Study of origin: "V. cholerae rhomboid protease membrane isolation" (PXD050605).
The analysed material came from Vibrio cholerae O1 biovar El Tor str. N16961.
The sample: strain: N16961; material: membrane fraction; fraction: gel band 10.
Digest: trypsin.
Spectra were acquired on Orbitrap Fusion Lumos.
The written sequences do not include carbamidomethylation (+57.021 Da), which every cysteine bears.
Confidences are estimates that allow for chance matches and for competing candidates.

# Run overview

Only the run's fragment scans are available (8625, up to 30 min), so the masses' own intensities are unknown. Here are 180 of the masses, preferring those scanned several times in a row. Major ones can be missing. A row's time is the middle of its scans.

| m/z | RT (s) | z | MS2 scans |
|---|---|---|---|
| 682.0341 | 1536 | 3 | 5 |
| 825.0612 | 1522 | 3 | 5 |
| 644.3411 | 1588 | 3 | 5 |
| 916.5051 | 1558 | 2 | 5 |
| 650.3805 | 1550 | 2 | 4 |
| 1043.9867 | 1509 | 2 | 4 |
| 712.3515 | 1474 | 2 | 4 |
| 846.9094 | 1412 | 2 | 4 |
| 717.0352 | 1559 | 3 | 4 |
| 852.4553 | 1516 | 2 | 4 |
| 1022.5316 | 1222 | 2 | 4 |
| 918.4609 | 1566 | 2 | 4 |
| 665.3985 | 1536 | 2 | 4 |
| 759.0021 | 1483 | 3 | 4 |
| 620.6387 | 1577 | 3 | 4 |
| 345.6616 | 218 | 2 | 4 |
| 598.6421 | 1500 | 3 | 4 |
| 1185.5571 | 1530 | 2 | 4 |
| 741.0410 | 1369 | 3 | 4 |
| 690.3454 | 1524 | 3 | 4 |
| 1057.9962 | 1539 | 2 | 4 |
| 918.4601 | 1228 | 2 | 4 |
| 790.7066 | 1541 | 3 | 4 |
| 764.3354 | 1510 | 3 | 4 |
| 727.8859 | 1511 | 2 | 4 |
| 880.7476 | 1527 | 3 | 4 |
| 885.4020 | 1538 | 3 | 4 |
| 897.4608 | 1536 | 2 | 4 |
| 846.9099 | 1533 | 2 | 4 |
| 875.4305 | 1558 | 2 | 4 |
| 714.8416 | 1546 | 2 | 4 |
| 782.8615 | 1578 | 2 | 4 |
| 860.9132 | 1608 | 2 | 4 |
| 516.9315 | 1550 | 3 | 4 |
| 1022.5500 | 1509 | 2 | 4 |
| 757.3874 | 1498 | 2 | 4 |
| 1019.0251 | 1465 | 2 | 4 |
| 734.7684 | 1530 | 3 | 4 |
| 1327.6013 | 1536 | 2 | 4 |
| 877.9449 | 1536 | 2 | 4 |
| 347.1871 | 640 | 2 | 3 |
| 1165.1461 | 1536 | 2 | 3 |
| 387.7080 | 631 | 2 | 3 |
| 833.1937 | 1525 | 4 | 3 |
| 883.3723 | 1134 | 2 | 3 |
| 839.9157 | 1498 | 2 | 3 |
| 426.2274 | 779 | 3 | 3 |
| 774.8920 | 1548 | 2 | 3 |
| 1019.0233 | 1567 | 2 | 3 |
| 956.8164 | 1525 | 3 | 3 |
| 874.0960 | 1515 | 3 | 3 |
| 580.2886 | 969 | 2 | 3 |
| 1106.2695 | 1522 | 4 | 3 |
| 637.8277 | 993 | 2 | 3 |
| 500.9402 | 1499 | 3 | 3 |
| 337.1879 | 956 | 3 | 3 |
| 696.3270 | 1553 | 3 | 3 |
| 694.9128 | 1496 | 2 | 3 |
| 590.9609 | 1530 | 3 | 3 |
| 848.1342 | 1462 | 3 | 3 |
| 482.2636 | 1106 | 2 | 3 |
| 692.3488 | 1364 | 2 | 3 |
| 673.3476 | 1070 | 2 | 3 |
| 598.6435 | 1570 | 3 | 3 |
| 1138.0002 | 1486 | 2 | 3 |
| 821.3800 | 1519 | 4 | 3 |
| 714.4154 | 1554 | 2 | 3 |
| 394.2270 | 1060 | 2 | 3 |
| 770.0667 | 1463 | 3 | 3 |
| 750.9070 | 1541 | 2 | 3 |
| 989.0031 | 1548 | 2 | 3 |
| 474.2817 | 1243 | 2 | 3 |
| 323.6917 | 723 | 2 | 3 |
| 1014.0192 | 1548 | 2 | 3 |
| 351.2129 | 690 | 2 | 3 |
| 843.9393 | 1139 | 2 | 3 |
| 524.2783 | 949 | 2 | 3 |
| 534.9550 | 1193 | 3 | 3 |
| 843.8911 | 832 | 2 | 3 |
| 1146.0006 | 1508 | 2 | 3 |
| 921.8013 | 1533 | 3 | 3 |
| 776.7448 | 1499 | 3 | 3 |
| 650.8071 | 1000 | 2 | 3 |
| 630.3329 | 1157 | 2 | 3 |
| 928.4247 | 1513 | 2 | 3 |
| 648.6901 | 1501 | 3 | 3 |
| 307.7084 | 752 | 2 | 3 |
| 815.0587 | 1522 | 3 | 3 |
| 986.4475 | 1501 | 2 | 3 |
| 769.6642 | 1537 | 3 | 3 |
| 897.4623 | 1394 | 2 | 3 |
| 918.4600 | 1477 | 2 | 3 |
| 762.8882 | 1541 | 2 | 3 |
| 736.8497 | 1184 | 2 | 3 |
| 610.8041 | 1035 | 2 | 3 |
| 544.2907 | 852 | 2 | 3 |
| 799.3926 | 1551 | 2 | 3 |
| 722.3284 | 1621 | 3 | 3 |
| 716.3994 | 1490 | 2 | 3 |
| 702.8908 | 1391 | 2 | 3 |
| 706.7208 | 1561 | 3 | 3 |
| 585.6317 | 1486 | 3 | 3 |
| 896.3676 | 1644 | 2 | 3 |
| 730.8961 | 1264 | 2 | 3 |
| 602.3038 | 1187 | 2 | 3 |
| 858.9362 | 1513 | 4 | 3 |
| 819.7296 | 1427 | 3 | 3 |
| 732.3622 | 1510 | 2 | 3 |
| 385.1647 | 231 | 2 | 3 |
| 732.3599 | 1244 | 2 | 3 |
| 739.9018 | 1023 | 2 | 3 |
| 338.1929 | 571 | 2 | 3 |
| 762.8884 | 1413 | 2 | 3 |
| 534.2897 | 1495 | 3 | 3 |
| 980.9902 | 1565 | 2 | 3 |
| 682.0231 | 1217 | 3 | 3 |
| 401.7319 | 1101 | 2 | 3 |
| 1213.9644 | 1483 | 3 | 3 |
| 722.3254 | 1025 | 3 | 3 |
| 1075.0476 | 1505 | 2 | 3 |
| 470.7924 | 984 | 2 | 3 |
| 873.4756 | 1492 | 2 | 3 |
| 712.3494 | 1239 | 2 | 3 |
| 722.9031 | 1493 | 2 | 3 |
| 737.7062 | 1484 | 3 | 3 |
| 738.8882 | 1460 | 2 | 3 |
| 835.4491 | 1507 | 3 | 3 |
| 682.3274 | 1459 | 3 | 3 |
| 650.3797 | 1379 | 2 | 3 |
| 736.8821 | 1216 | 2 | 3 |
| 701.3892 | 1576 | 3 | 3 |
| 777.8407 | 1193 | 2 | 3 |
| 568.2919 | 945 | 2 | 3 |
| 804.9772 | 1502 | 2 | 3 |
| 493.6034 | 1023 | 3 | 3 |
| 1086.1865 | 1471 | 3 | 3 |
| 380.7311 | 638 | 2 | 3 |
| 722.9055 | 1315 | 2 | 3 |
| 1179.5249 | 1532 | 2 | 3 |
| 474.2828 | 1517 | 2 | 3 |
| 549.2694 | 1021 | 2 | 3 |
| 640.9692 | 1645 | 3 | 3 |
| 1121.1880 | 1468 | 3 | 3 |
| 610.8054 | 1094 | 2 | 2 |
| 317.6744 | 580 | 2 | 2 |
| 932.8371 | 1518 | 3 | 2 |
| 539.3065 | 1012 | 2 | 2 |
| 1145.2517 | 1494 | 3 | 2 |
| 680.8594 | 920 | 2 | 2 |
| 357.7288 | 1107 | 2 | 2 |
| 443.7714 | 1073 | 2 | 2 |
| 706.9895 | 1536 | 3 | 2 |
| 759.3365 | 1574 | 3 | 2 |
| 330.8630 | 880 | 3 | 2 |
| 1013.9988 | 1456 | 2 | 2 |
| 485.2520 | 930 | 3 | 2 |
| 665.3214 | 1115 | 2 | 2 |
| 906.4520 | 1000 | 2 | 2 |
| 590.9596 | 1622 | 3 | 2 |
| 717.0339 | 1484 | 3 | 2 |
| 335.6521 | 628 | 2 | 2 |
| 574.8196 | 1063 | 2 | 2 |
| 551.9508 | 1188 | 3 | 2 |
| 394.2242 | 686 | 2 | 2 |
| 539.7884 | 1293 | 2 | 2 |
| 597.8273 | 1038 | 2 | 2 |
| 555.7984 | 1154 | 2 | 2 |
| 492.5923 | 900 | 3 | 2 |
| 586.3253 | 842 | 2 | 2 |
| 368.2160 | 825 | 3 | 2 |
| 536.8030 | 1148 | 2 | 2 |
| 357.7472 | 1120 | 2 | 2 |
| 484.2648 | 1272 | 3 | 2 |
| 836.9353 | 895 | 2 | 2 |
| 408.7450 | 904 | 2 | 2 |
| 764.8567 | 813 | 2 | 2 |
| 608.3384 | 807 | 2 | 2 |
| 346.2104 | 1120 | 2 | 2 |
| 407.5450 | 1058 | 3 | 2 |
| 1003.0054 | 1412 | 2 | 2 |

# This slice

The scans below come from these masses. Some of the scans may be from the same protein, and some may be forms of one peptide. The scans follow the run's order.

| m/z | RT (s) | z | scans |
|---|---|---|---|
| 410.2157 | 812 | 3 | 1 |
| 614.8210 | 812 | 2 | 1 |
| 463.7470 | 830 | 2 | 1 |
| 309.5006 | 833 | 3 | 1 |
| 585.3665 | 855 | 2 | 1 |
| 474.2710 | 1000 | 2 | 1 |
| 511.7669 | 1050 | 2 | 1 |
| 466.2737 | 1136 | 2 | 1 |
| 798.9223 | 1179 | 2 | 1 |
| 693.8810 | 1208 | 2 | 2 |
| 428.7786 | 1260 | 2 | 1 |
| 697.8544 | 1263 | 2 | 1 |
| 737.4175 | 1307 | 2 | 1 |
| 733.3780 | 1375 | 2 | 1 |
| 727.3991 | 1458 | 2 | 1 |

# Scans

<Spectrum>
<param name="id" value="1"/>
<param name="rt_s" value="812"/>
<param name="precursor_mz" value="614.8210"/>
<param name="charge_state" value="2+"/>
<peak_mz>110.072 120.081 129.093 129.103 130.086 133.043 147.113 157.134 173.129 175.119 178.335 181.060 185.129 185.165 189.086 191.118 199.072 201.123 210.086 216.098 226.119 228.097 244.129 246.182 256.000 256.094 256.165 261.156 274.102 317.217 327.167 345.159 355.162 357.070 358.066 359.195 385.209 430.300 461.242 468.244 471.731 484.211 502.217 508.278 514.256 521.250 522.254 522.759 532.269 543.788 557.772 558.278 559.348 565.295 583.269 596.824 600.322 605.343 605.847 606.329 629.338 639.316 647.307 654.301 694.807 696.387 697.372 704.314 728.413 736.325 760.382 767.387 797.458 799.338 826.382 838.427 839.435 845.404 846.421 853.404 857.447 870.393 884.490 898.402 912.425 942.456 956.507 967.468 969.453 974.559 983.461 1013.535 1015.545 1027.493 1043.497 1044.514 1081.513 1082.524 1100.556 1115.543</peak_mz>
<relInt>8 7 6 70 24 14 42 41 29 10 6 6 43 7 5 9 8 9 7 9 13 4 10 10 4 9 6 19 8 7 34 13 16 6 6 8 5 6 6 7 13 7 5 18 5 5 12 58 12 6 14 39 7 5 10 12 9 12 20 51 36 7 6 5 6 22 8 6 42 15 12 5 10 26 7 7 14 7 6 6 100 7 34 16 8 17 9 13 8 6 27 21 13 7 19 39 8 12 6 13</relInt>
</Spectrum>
Labelled peaks: 110.07 is immonium H; 129.10 is y1-H2O+; 130.09 is y1-NH3+; 133.04 is immonium C(cam); 147.11 is y1+; 157.13 is a2+; 185.13 is b2+; 246.18 is y2+; 317.22 is y3+; 345.16 is b3+; 430.30 is y4+; 514.26 is y9-NH3++; 522.76 is y9++; 558.28 is y10++; 559.35 is y5+; 797.46 is y7+; 799.34 is b7+; 884.49 is y8+; 912.43 is b8+; 983.46 is b9+; 1027.49 is y9-NH3+; 1044.51 is y9+; 1082.52 is b10+; 1115.54 is y10+
Rank 1: LACSTHELAVK
Confidence: firm, 99%
From: ATP-dependent transcriptional regulator (VC_A0051, Q9KNB4)

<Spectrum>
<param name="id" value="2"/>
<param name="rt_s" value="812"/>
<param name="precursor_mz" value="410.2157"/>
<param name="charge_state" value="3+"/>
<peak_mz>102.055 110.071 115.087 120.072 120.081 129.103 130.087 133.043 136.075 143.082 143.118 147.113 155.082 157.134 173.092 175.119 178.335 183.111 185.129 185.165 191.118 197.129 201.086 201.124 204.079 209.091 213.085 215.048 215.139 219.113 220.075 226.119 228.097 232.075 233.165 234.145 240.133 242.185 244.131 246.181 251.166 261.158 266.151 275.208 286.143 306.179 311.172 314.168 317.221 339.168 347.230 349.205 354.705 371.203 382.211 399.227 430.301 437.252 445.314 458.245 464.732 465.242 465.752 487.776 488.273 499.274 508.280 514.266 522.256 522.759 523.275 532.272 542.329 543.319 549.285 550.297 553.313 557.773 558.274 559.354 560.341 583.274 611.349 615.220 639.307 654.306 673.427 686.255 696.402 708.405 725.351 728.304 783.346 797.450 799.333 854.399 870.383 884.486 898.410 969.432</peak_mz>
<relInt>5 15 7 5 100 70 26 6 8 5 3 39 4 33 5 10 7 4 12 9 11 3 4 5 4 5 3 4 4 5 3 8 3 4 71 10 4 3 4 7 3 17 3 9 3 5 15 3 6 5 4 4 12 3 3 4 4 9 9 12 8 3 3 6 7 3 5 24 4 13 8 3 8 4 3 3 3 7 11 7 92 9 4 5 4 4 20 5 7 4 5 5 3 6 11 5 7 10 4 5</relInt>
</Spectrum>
The same neutral mass as scan 1, at another charge and at about the same time. The peaks in common include that scan's y2+, y3+, y4+, y5+, y7+, y8+, y9++ and y10++.
Labelled peaks: 102.06 is immonium E; 110.07 is immonium H; 129.10 is y1-H2O+; 130.09 is y1-NH3+; 133.04 is immonium C(cam); 147.11 is y1+; 157.13 is a2+; 185.13 is b2+; 246.18 is y2+; 314.17 is ELA internal; 317.22 is y3+; 399.23 is y7++; 430.30 is y4+; 522.76 is y9++; 542.33 is y5-NH3+; 558.27 is y10++; 559.35 is y5+; 696.40 is y6+; 797.45 is y7+; 799.33 is b7+; 884.49 is y8+
Rank 1: LACSTHELAVK
Confidence: firm, 99%
From: ATP-dependent transcriptional regulator (VC_A0051, Q9KNB4)

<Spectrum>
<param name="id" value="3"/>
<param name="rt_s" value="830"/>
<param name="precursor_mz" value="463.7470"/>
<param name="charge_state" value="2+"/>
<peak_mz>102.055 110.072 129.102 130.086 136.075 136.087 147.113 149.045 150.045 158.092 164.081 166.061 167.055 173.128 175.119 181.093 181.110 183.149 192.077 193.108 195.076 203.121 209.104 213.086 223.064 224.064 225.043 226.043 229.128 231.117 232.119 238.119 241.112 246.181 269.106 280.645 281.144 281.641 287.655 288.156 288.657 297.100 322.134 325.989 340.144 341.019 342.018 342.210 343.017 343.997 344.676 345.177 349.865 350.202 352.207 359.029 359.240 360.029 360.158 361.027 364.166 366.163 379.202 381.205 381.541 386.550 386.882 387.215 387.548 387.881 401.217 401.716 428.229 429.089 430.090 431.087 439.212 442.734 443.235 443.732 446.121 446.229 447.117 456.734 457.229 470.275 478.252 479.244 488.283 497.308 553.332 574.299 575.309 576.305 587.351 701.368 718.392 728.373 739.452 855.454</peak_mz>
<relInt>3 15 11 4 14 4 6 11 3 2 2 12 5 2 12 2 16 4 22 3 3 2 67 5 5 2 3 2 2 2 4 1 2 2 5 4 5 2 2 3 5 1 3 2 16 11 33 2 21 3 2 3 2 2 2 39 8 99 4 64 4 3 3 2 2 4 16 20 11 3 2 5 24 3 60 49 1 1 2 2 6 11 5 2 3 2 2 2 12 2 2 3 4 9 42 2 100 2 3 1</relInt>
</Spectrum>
Labelled peaks: 102.06 is immonium E; 110.07 is immonium H; 158.09 is y1-NH3+; 175.12 is y1+; 181.11 is a2+; 209.10 is b2+; 229.13 is y2-NH3+; 322.13 is b3-H2O+; 340.14 is b3+; 342.21 is y3-NH3+; 359.24 is y3+; 360.16 is MVE internal; 428.23 is y7++; 439.21 is b4+; 470.28 is y4-H2O+; 488.28 is y4+; 587.35 is y5+; 701.37 is y6-NH3+; 718.39 is y6+; 855.45 is y7+
Rank 1: AHMVELAR
Confidence: firm, 99%
From: Glutamate 5-kinase (proB, Q9KPT8)

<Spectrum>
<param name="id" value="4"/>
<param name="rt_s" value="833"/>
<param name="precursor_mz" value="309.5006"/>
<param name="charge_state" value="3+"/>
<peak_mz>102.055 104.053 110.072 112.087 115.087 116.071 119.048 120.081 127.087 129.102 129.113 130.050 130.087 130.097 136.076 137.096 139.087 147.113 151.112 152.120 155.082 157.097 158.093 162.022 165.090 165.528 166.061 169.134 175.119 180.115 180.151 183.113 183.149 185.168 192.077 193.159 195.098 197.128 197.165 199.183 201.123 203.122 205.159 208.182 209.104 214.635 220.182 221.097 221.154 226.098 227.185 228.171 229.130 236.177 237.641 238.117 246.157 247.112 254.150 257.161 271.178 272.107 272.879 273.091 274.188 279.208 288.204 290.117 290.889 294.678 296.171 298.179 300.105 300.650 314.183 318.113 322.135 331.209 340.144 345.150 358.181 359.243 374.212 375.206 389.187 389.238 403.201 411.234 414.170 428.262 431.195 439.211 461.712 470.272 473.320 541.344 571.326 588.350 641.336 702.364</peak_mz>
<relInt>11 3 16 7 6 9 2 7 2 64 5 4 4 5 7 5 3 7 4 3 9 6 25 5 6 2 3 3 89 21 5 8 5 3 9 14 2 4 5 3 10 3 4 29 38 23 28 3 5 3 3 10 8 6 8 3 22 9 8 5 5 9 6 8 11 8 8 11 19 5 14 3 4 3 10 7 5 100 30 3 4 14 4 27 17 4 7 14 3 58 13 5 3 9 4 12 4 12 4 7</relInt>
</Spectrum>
Same neutral mass as scan 3, in a different charge state and at about the same time. The peaks in common include scan 3's b2+, b3+, b4+, y1+ and y3+.
Labelled peaks: 102.06 is immonium E; 104.05 is immonium M; 110.07 is immonium H; 112.09 is immonium R-NH3; 129.11 is immonium R; 158.09 is y1-NH3+; 175.12 is y1+; 209.10 is b2+; 229.13 is y2-NH3+; 246.16 is y2+; 322.14 is b3-H2O+; 340.14 is b3+; 359.24 is y3+; 439.21 is b4+; 470.27 is y4-H2O+
Rank 1: AHMVELAR
Confidence: firm, 99%
From: Glutamate 5-kinase (proB, Q9KPT8)

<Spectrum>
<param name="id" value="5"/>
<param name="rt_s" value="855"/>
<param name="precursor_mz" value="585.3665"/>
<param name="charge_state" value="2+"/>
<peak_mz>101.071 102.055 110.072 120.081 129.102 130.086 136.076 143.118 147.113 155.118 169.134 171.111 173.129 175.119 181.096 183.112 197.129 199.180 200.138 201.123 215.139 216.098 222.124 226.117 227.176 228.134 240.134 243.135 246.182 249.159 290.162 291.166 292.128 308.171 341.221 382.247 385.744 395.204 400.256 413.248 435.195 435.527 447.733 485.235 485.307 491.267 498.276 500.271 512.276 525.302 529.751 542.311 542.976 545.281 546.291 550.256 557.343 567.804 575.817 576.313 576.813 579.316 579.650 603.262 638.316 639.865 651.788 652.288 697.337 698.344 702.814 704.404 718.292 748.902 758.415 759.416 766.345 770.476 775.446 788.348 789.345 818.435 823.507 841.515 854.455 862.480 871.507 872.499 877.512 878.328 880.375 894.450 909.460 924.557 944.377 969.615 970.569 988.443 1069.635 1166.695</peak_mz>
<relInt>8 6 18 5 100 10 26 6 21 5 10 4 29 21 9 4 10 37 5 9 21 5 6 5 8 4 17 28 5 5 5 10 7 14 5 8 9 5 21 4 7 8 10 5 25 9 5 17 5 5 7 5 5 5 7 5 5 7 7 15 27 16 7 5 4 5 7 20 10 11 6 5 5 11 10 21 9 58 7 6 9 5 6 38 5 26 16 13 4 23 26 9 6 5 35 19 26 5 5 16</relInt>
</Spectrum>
Labelled peaks: 101.07 is immonium Q; 129.10 is y1-H2O+; 130.09 is y1-NH3+; 147.11 is y1+; 173.13 is a2+; 183.11 is b2-H2O+; 201.12 is b2+; 246.18 is y2+; 249.16 is b5++; 382.25 is b4-H2O+; 385.74 is y7++; 400.26 is b4+; 413.25 is b8++; 485.31 is y9++; 525.30 is PQTVV internal; 770.48 is y7+; 823.51 is y8-H2O+; 841.52 is y8+; 924.56 is b9+; 969.62 is y9+
Rank 1: SIKAPQTVVVK
Confidence: firm, 99%
From: Glutamate 5-kinase (proB, Q9KPT8)

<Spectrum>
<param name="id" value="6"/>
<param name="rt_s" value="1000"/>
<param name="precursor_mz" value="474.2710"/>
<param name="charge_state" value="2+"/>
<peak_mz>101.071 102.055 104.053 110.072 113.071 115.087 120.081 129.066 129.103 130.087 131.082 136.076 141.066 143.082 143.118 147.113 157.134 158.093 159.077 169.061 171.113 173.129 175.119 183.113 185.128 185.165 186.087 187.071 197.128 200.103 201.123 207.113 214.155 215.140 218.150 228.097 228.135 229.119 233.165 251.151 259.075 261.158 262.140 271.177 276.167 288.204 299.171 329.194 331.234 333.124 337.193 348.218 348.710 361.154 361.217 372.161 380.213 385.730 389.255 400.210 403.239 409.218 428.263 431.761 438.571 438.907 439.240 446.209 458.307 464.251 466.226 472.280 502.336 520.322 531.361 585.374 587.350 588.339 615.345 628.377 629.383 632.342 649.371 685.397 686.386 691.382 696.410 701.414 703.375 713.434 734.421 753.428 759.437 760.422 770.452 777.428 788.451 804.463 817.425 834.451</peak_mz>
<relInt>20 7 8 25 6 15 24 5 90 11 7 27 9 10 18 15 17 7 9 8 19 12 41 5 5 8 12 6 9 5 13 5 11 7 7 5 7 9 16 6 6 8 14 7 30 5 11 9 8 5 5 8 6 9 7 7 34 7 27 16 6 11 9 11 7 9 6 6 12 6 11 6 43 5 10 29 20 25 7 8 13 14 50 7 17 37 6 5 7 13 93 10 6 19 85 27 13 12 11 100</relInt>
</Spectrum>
Labelled peaks: 101.07 is immonium Q; 104.05 is immonium M; 143.12 is a2+; 158.09 is y1-NH3+; 171.11 is b2+; 175.12 is y1+; 271.18 is a3+; 276.17 is y2+; 299.17 is b3+; 333.12 is GQM[Oxidation] internal; 380.21 is y6-H2O++; 389.26 is y3+; 409.22 is y7-NH3++; 446.21 is b4+; 502.34 is y4+; 585.37 is y5-CH4SO+; 632.34 is y5-NH3+; 649.37 is y5+; 713.43 is y6-CH4SO+; 770.45 is y7-CH4SO+; 777.43 is y6+; 817.43 is y7-NH3+; 834.45 is y7+
Rank 1: IGQM[Oxidation]LLTR
Confidence: firm, 99%
From: Glutamate 5-kinase (proB, Q9KPT8)

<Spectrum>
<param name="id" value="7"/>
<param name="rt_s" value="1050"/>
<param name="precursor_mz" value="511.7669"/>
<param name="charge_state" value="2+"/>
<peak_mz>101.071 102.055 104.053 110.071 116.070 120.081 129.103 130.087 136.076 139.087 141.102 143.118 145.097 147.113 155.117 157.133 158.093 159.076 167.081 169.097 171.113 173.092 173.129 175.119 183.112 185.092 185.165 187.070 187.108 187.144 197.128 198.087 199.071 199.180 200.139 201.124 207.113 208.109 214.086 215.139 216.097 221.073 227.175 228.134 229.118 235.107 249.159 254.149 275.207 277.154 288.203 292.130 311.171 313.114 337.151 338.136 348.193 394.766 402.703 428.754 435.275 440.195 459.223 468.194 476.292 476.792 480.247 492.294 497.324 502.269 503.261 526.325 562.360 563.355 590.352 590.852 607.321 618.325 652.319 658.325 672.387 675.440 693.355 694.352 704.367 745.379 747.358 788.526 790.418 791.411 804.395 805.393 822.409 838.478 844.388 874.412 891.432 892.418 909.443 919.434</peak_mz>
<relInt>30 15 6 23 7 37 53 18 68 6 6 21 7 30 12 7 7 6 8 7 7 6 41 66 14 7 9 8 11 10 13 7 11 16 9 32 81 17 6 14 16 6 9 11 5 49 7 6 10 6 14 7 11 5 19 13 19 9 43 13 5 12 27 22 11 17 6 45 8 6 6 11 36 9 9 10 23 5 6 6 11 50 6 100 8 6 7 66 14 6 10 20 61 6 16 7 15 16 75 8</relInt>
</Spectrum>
Labelled peaks: 101.07 is immonium Q; 120.08 is immonium F; 158.09 is y1-NH3+; 173.13 is a2+; 175.12 is y1+; 183.11 is b2-H2O+; 201.12 is b2+; 288.20 is y2+; 311.17 is b3-H2O+; 402.70 is y7-H2O++; 435.28 is y3+; 492.29 is y4+; 607.32 is y5+; 694.35 is y6+; 804.40 is y7-H2O+; 805.39 is y7-NH3+; 822.41 is y7+; 891.43 is y8-H2O+; 892.42 is y8-NH3+; 909.44 is y8+
Rank 1: LSQSDGFLR
Confidence: firm, 99%
From: N-acetylmuramic acid 6-phosphate etherase 2 (murQ2, Q9KU39)

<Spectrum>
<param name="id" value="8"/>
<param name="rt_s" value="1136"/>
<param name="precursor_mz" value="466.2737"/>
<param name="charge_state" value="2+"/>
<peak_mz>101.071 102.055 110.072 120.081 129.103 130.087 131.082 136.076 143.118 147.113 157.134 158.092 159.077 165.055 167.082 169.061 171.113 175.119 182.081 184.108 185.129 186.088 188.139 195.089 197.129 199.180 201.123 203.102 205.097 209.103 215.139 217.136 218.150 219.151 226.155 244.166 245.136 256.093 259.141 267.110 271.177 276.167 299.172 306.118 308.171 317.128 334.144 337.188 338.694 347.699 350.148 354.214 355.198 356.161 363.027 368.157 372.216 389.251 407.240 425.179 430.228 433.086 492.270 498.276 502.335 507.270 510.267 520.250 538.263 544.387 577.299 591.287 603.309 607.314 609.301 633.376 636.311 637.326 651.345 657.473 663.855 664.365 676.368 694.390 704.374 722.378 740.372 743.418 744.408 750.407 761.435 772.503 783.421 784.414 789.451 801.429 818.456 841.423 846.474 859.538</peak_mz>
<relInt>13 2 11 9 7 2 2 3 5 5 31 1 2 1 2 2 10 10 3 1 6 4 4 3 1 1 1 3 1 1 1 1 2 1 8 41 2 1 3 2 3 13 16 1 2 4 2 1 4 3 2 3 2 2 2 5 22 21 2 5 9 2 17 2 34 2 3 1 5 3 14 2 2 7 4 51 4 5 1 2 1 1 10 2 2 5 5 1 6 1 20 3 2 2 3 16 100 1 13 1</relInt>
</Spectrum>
Against scan 6, the neutral mass is about 15.99 Da lighter. The peaks in common include that scan's b2+, b3+, y1+, y2+, y3+ and y4+. Shifted by that mass: that scan's y5+ to 633.38, y6+ to 761.44, y7+ to 818.46.
Labelled peaks: 101.07 is immonium Q; 143.12 is a2+; 158.09 is y1-NH3+; 171.11 is b2+; 175.12 is y1+; 186.09 is GQ internal; 197.13 is LT-H2O internal; 215.14 is LT internal; 259.14 is y2-NH3+; 271.18 is a3+; 276.17 is y2+; 299.17 is b3+; 317.13 is GQM internal; 372.22 is y6-H2O++; 389.25 is y3+; 502.34 is y4+; 633.38 is y5+; 743.42 is y6-H2O+; 744.41 is y6-NH3+; 761.44 is y6+; 801.43 is y7-NH3+; 818.46 is y7+
Rank 1: IGQMLLTR
Confidence: firm, 99%
From: Glutamate 5-kinase (proB, Q9KPT8)
Likely interfering peptide: ALTEHGIVFGEPK [z=3] - 147.11 is y1+; 185.13 is b2+; 244.17 is y2+; 430.23 is y4+; 577.30 is y5+; 609.30 is b6+; 676.37 is y6+; 789.45 is y7+; 846.47 is y8+

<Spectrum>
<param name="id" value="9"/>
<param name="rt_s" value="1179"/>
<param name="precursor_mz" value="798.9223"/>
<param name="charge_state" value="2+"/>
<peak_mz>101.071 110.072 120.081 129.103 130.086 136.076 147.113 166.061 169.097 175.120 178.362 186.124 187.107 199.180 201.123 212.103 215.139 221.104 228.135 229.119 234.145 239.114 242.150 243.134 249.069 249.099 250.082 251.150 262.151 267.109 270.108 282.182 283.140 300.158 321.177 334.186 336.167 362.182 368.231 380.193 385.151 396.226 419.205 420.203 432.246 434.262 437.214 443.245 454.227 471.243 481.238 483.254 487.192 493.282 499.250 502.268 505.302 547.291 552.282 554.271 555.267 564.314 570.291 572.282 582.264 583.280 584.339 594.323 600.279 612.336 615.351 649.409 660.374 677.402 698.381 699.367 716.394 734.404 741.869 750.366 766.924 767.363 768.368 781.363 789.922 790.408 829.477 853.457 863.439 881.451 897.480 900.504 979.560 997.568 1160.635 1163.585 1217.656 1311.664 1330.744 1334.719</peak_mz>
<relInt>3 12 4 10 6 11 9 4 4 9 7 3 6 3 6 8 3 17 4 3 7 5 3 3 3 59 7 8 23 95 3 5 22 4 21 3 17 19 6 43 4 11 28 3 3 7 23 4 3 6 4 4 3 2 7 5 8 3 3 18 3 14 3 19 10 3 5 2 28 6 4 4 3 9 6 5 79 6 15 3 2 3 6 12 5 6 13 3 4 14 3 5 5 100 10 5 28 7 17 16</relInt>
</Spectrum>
Labelled peaks: 110.07 is immonium H; 129.10 is y1-H2O+; 130.09 is y1-NH3+; 136.08 is immonium Y; 147.11 is y1+; 169.10 is PA internal; 201.12 is IS internal; 212.10 is PN internal; 234.15 is y2+; 239.11 is a2+; 249.10 is b2-H2O+; 251.15 is HL internal; 267.11 is b2+; 282.18 is PAL internal; 283.14 is PNA internal; 321.18 is y3+; 362.18 is b3-H2O+; 380.19 is b3+; 396.23 is ALPN internal; 419.21 is b4-H2O+; 434.26 is y4+; 437.21 is b4+; 483.25 is PNAIS internal; 505.30 is y5+; 564.31 is PALPNA internal; 570.29 is PNAISS internal; 572.28 is a5+; 582.26 is b5-H2O+; 600.28 is b5+; 698.38 is y7-H2O+; 699.37 is y7-NH3+; 716.39 is y7+; 734.40 is y14++; 750.37 is b7-H2O+; 768.37 is b7+; 789.92 is p-H2O++; 790.41 is p-NH3++; 829.48 is y8+; 853.46 is a8+; 863.44 is b8-H2O+; 881.45 is b8+; 979.56 is y10-H2O+; 997.57 is y10+; 1160.64 is y11+; 1163.59 is b11+; 1217.66 is y12+; 1330.74 is y13+
Rank 1: EHLGYPALPNAISSK
Confidence: firm, 99%
From: Glutamate 5-kinase (proB, Q9KPT8)

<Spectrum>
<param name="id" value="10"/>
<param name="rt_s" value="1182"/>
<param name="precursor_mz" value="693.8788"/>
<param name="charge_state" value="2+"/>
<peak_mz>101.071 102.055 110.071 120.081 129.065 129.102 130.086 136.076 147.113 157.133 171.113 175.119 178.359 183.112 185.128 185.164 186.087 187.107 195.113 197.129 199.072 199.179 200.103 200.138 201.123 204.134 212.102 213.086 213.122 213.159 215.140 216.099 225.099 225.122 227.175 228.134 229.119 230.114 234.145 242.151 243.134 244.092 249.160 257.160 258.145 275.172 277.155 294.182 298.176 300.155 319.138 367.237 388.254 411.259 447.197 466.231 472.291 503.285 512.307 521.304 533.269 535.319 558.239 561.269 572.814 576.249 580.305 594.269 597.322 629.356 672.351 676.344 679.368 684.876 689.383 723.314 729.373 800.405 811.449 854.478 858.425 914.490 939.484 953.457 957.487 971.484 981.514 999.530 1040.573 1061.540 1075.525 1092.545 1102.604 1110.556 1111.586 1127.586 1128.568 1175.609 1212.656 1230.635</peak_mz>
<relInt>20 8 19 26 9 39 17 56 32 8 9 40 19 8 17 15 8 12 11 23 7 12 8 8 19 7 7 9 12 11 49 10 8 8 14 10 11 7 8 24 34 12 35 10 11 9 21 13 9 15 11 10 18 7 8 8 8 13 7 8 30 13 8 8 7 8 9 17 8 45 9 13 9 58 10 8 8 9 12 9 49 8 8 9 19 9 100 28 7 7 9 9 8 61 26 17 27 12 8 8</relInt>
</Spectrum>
Labelled peaks: 102.06 is a1+; 175.12 is y1+; 215.14 is a2+; 225.12 is b2-H2O+; 243.13 is b2+; 300.16 is b3+; 512.31 is b5+; 533.27 is y5+; 572.81 is y10++; 629.36 is y11++; 684.88 is p-H2O++; 854.48 is b7+; 858.43 is y7-NH3+; 957.49 is y8-NH3+; 1127.59 is y10-NH3+
Rank 1: EIGLVWRPSSSR
Confidence: firm, 99%
From: Transcriptional regulator, LysR family (VC_0732, Q9KTZ8)

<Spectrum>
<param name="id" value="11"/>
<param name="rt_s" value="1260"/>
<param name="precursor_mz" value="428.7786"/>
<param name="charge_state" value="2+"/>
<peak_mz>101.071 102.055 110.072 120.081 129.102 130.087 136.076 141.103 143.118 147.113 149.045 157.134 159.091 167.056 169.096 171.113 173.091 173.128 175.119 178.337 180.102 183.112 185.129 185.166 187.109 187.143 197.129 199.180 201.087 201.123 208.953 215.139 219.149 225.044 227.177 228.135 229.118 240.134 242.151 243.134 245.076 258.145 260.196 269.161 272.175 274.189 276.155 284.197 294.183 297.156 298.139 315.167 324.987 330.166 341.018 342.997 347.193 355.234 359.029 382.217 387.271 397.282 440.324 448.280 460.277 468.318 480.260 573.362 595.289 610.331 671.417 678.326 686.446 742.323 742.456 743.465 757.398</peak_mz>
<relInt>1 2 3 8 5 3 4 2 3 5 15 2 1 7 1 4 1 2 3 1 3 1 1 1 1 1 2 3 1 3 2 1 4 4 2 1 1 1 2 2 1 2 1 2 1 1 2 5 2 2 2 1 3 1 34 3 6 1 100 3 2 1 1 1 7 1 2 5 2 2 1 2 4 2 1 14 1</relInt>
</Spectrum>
Labelled peaks: 102.06 is immonium E; 129.10 is y1-H2O+; 130.09 is y1-NH3+; 143.12 is a2+; 147.11 is y1+; 171.11 is b2+; 258.15 is y2-H2O+; 276.16 is y2+; 284.20 is b3+; 330.17 is y3-NH3+; 347.19 is y3+; 397.28 is b4+; 460.28 is y4+; 573.36 is y5+; 686.45 is y6+; 743.47 is y7+
Rank 1: LGLLLAEK
Confidence: firm, 99%
From: ATP-dependent transcriptional regulator (VC_A0051, Q9KNB4)

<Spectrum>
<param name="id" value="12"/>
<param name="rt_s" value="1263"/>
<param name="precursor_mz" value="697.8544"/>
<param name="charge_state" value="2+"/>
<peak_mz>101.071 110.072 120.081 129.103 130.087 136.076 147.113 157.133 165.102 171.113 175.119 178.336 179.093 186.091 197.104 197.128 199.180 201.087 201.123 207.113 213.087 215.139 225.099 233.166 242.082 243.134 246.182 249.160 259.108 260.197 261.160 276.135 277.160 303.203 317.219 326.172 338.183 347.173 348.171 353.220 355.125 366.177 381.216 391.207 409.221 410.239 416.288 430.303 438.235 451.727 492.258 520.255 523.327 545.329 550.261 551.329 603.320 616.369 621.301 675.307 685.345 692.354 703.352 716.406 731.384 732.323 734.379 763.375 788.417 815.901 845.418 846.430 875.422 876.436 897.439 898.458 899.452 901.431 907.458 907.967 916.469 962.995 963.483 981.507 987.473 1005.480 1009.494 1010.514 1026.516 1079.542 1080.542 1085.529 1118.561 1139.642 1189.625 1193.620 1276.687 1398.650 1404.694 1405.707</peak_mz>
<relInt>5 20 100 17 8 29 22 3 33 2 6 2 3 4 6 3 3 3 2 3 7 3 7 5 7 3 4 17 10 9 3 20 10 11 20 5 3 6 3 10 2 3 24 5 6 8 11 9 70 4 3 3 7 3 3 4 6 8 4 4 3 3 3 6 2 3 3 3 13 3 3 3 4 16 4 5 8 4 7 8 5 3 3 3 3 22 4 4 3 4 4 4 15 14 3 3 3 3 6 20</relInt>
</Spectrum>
Labelled peaks: 136.08 is immonium Y; 175.12 is y1+; 249.16 is a2+; 603.32 is y5+; 716.41 is y6+; 876.44 is y7+; 987.47 is y8-H2O+; 1005.48 is y8+; 1118.56 is y9+
Rank 1: LYIECLNNVTR
Confidence: good, 90%
From: ABC-three component systems C-terminal domain-containing protein (VC_0492, Q9KUM3)
Likely interfering peptide: FQALSHPDLYQGDAELGVK [z=3] - 147.11 is y1+; 246.18 is y2+; 276.14 is b2+; 303.20 is y3+; 347.17 is b3+; 416.29 is y4+; 545.33 is y5+; 616.37 is y6+; 788.42 is y8+; 916.47 is y9+; 1079.54 is y10+; 1404.69 is y13+

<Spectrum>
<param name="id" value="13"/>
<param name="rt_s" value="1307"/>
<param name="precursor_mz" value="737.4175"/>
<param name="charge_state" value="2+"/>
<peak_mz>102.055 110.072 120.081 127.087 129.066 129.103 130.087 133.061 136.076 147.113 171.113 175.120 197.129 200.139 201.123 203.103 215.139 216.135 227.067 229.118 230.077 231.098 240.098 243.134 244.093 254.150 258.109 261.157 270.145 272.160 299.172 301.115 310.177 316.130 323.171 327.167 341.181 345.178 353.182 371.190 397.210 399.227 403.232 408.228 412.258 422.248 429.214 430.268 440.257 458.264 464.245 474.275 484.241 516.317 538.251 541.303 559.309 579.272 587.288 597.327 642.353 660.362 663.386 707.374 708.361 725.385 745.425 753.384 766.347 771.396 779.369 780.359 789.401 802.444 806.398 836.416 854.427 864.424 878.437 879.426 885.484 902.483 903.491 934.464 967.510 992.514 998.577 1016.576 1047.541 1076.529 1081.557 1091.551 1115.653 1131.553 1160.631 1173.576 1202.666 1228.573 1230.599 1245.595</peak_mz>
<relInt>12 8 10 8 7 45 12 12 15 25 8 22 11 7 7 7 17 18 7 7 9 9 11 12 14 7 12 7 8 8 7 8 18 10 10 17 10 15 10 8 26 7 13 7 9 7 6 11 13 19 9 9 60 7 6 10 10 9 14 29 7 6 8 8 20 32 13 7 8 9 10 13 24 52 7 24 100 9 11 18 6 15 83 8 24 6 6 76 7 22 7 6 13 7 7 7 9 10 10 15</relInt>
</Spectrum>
Labelled peaks: 171.11 is b2+; 175.12 is y1+; 254.15 is b3-H2O+; 272.16 is b3+; 341.18 is b4-H2O+; 345.18 is GTSV internal; 403.23 is y3+; 430.27 is a5+; 440.26 is b5-H2O+; 458.26 is b5+; 474.28 is y4+; 745.43 is y7+; 802.44 is y8+; 885.48 is y9-H2O+; 903.49 is y9+; 998.58 is y10-H2O+; 1016.58 is y10+; 1115.65 is y11+; 1202.67 is y12+
Rank 1: LGTSVLTGGTLALDR
Confidence: firm, 99%
From: Glutamate 5-kinase (proB, Q9KPT8)
Likely interfering peptide: DQGPPDLDEVFNK [z=2] - 147.11 is y1+; 244.09 is b2+; 261.16 is y2+; 301.12 is b3+; 408.23 is y3+; 1076.53 is y9+; 1173.58 is y10+; 1230.60 is y11+

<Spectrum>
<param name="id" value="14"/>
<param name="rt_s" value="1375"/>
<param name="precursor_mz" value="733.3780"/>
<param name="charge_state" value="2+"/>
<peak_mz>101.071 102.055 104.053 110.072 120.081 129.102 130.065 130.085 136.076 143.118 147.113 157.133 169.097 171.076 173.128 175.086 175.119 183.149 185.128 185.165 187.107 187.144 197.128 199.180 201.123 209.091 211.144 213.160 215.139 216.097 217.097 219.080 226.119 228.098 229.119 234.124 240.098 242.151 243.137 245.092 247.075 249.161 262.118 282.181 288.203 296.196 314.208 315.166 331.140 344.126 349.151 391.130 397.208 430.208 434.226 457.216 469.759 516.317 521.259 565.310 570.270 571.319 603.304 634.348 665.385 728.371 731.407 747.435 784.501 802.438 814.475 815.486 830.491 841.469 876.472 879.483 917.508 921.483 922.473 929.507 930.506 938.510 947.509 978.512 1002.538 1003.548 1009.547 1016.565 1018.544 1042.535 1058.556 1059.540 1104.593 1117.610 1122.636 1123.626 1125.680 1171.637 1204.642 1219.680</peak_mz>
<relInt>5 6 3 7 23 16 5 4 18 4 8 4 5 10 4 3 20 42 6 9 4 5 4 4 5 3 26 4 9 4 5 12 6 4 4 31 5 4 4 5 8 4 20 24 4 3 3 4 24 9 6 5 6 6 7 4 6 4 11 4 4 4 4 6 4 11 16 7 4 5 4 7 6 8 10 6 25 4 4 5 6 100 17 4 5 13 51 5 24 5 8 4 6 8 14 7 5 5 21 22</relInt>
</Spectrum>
Labelled peaks: 102.06 is immonium E; 120.08 is immonium F; 129.10 is y1-H2O+; 130.09 is y1-NH3+; 147.11 is y1+; 234.12 is a2+; 242.15 is VAA internal; 245.09 is b2-NH3+; 262.12 is b2+; 296.20 is LLS-H2O internal; 314.21 is LLS internal; 331.14 is b3-H2O+; 349.15 is b3+; 430.21 is b4-H2O+; 434.23 is y4+; 521.26 is y5+; 634.35 is y6+; 747.44 is y7+; 876.47 is y8+; 929.51 is y9-H2O+; 947.51 is y9+; 1018.54 is y10+; 1117.61 is y11+; 1204.64 is y12+
Rank 1: NFSVAAELLSSAEK
Confidence: firm, 99%
From: ATP-dependent transcriptional regulator (VC_A0051, Q9KNB4)

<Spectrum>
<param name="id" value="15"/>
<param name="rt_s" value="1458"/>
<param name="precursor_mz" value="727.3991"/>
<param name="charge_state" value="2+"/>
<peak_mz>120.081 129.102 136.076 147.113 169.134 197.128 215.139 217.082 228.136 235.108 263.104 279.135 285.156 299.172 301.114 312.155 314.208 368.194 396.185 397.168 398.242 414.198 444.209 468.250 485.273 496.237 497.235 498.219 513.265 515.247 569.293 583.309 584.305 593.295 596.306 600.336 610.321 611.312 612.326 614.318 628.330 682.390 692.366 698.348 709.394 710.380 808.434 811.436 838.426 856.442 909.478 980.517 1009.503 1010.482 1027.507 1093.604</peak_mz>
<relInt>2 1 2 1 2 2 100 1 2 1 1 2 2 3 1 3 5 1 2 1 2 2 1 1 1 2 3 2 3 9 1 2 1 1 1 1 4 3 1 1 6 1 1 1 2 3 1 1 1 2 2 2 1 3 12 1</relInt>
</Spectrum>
Labelled peaks: 197.13 is y2-H2O+; 215.14 is y2+; 217.08 is b2+; 228.14 is IN internal; 285.16 is NGI internal; 299.17 is INA internal; 301.11 is ENG internal; 312.16 is b3-H2O+; 314.21 is y3+; 398.24 is NALV internal; 414.20 is ENGI internal; 444.21 is b4+; 497.24 is b5-H2O+; 498.22 is b5-NH3+; 515.25 is b5+; 600.34 is a6+; 610.32 is b6-H2O+; 628.33 is b6+; 709.39 is b7-H2O+; 710.38 is b7-NH3+; 838.43 is b8-H2O+; 856.44 is b8+; 1009.50 is b10-H2O+; 1010.48 is b10-NH3+; 1027.51 is b10+
Rank 1: DTINALVENGIVPV
Confidence: firm, 99%
From: Glutamate 5-kinase (proB, Q9KPT8)

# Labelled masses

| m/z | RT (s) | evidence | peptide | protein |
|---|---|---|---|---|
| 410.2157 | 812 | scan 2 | LACSTHELAVK | ATP-dependent transcriptional regulator (Q9KNB4) |
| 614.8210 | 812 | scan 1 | LACSTHELAVK | ATP-dependent transcriptional regulator (Q9KNB4) |
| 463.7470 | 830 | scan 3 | AHMVELAR | proB |
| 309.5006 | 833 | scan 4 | AHMVELAR | proB |
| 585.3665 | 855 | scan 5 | SIKAPQTVVVK | proB |
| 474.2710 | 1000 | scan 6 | IGQM[Oxidation]LLTR | proB |
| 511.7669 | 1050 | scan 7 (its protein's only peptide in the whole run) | LSQSDGFLR | murQ2 (rests on one peptide) |
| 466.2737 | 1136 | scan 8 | IGQMLLTR | proB |
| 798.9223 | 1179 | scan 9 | EHLGYPALPNAISSK | proB |
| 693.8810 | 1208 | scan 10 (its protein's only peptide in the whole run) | EIGLVWRPSSSR | Transcriptional regulator, LysR family (Q9KTZ8) (rests on one peptide) |
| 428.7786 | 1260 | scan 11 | LGLLLAEK | ATP-dependent transcriptional regulator (Q9KNB4) |
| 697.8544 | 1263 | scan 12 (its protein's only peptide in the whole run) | LYIECLNNVTR | ABC-three component systems C-terminal domain-containing protein (Q9KUM3) (rests on one peptide) |
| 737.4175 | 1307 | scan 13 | LGTSVLTGGTLALDR | proB |
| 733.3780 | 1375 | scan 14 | NFSVAAELLSSAEK | ATP-dependent transcriptional regulator (Q9KNB4) |
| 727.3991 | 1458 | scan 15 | DTINALVENGIVPV | proB |

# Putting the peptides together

- Scans 1, 2, 11 and 14: 3 peptides of ATP-dependent transcriptional regulator (VC_A0051, Q9KNB4). These scans cover residues 157-167, 274-287 and 438-445 of its 507 residues.
- Scans 3, 4, 5, 6, 8, 9, 13 and 15: 6 peptides of Glutamate 5-kinase (proB, Q9KPT8). These scans cover residues 7-40, 65-79, 105-112 and 126-139 of its 377 residues.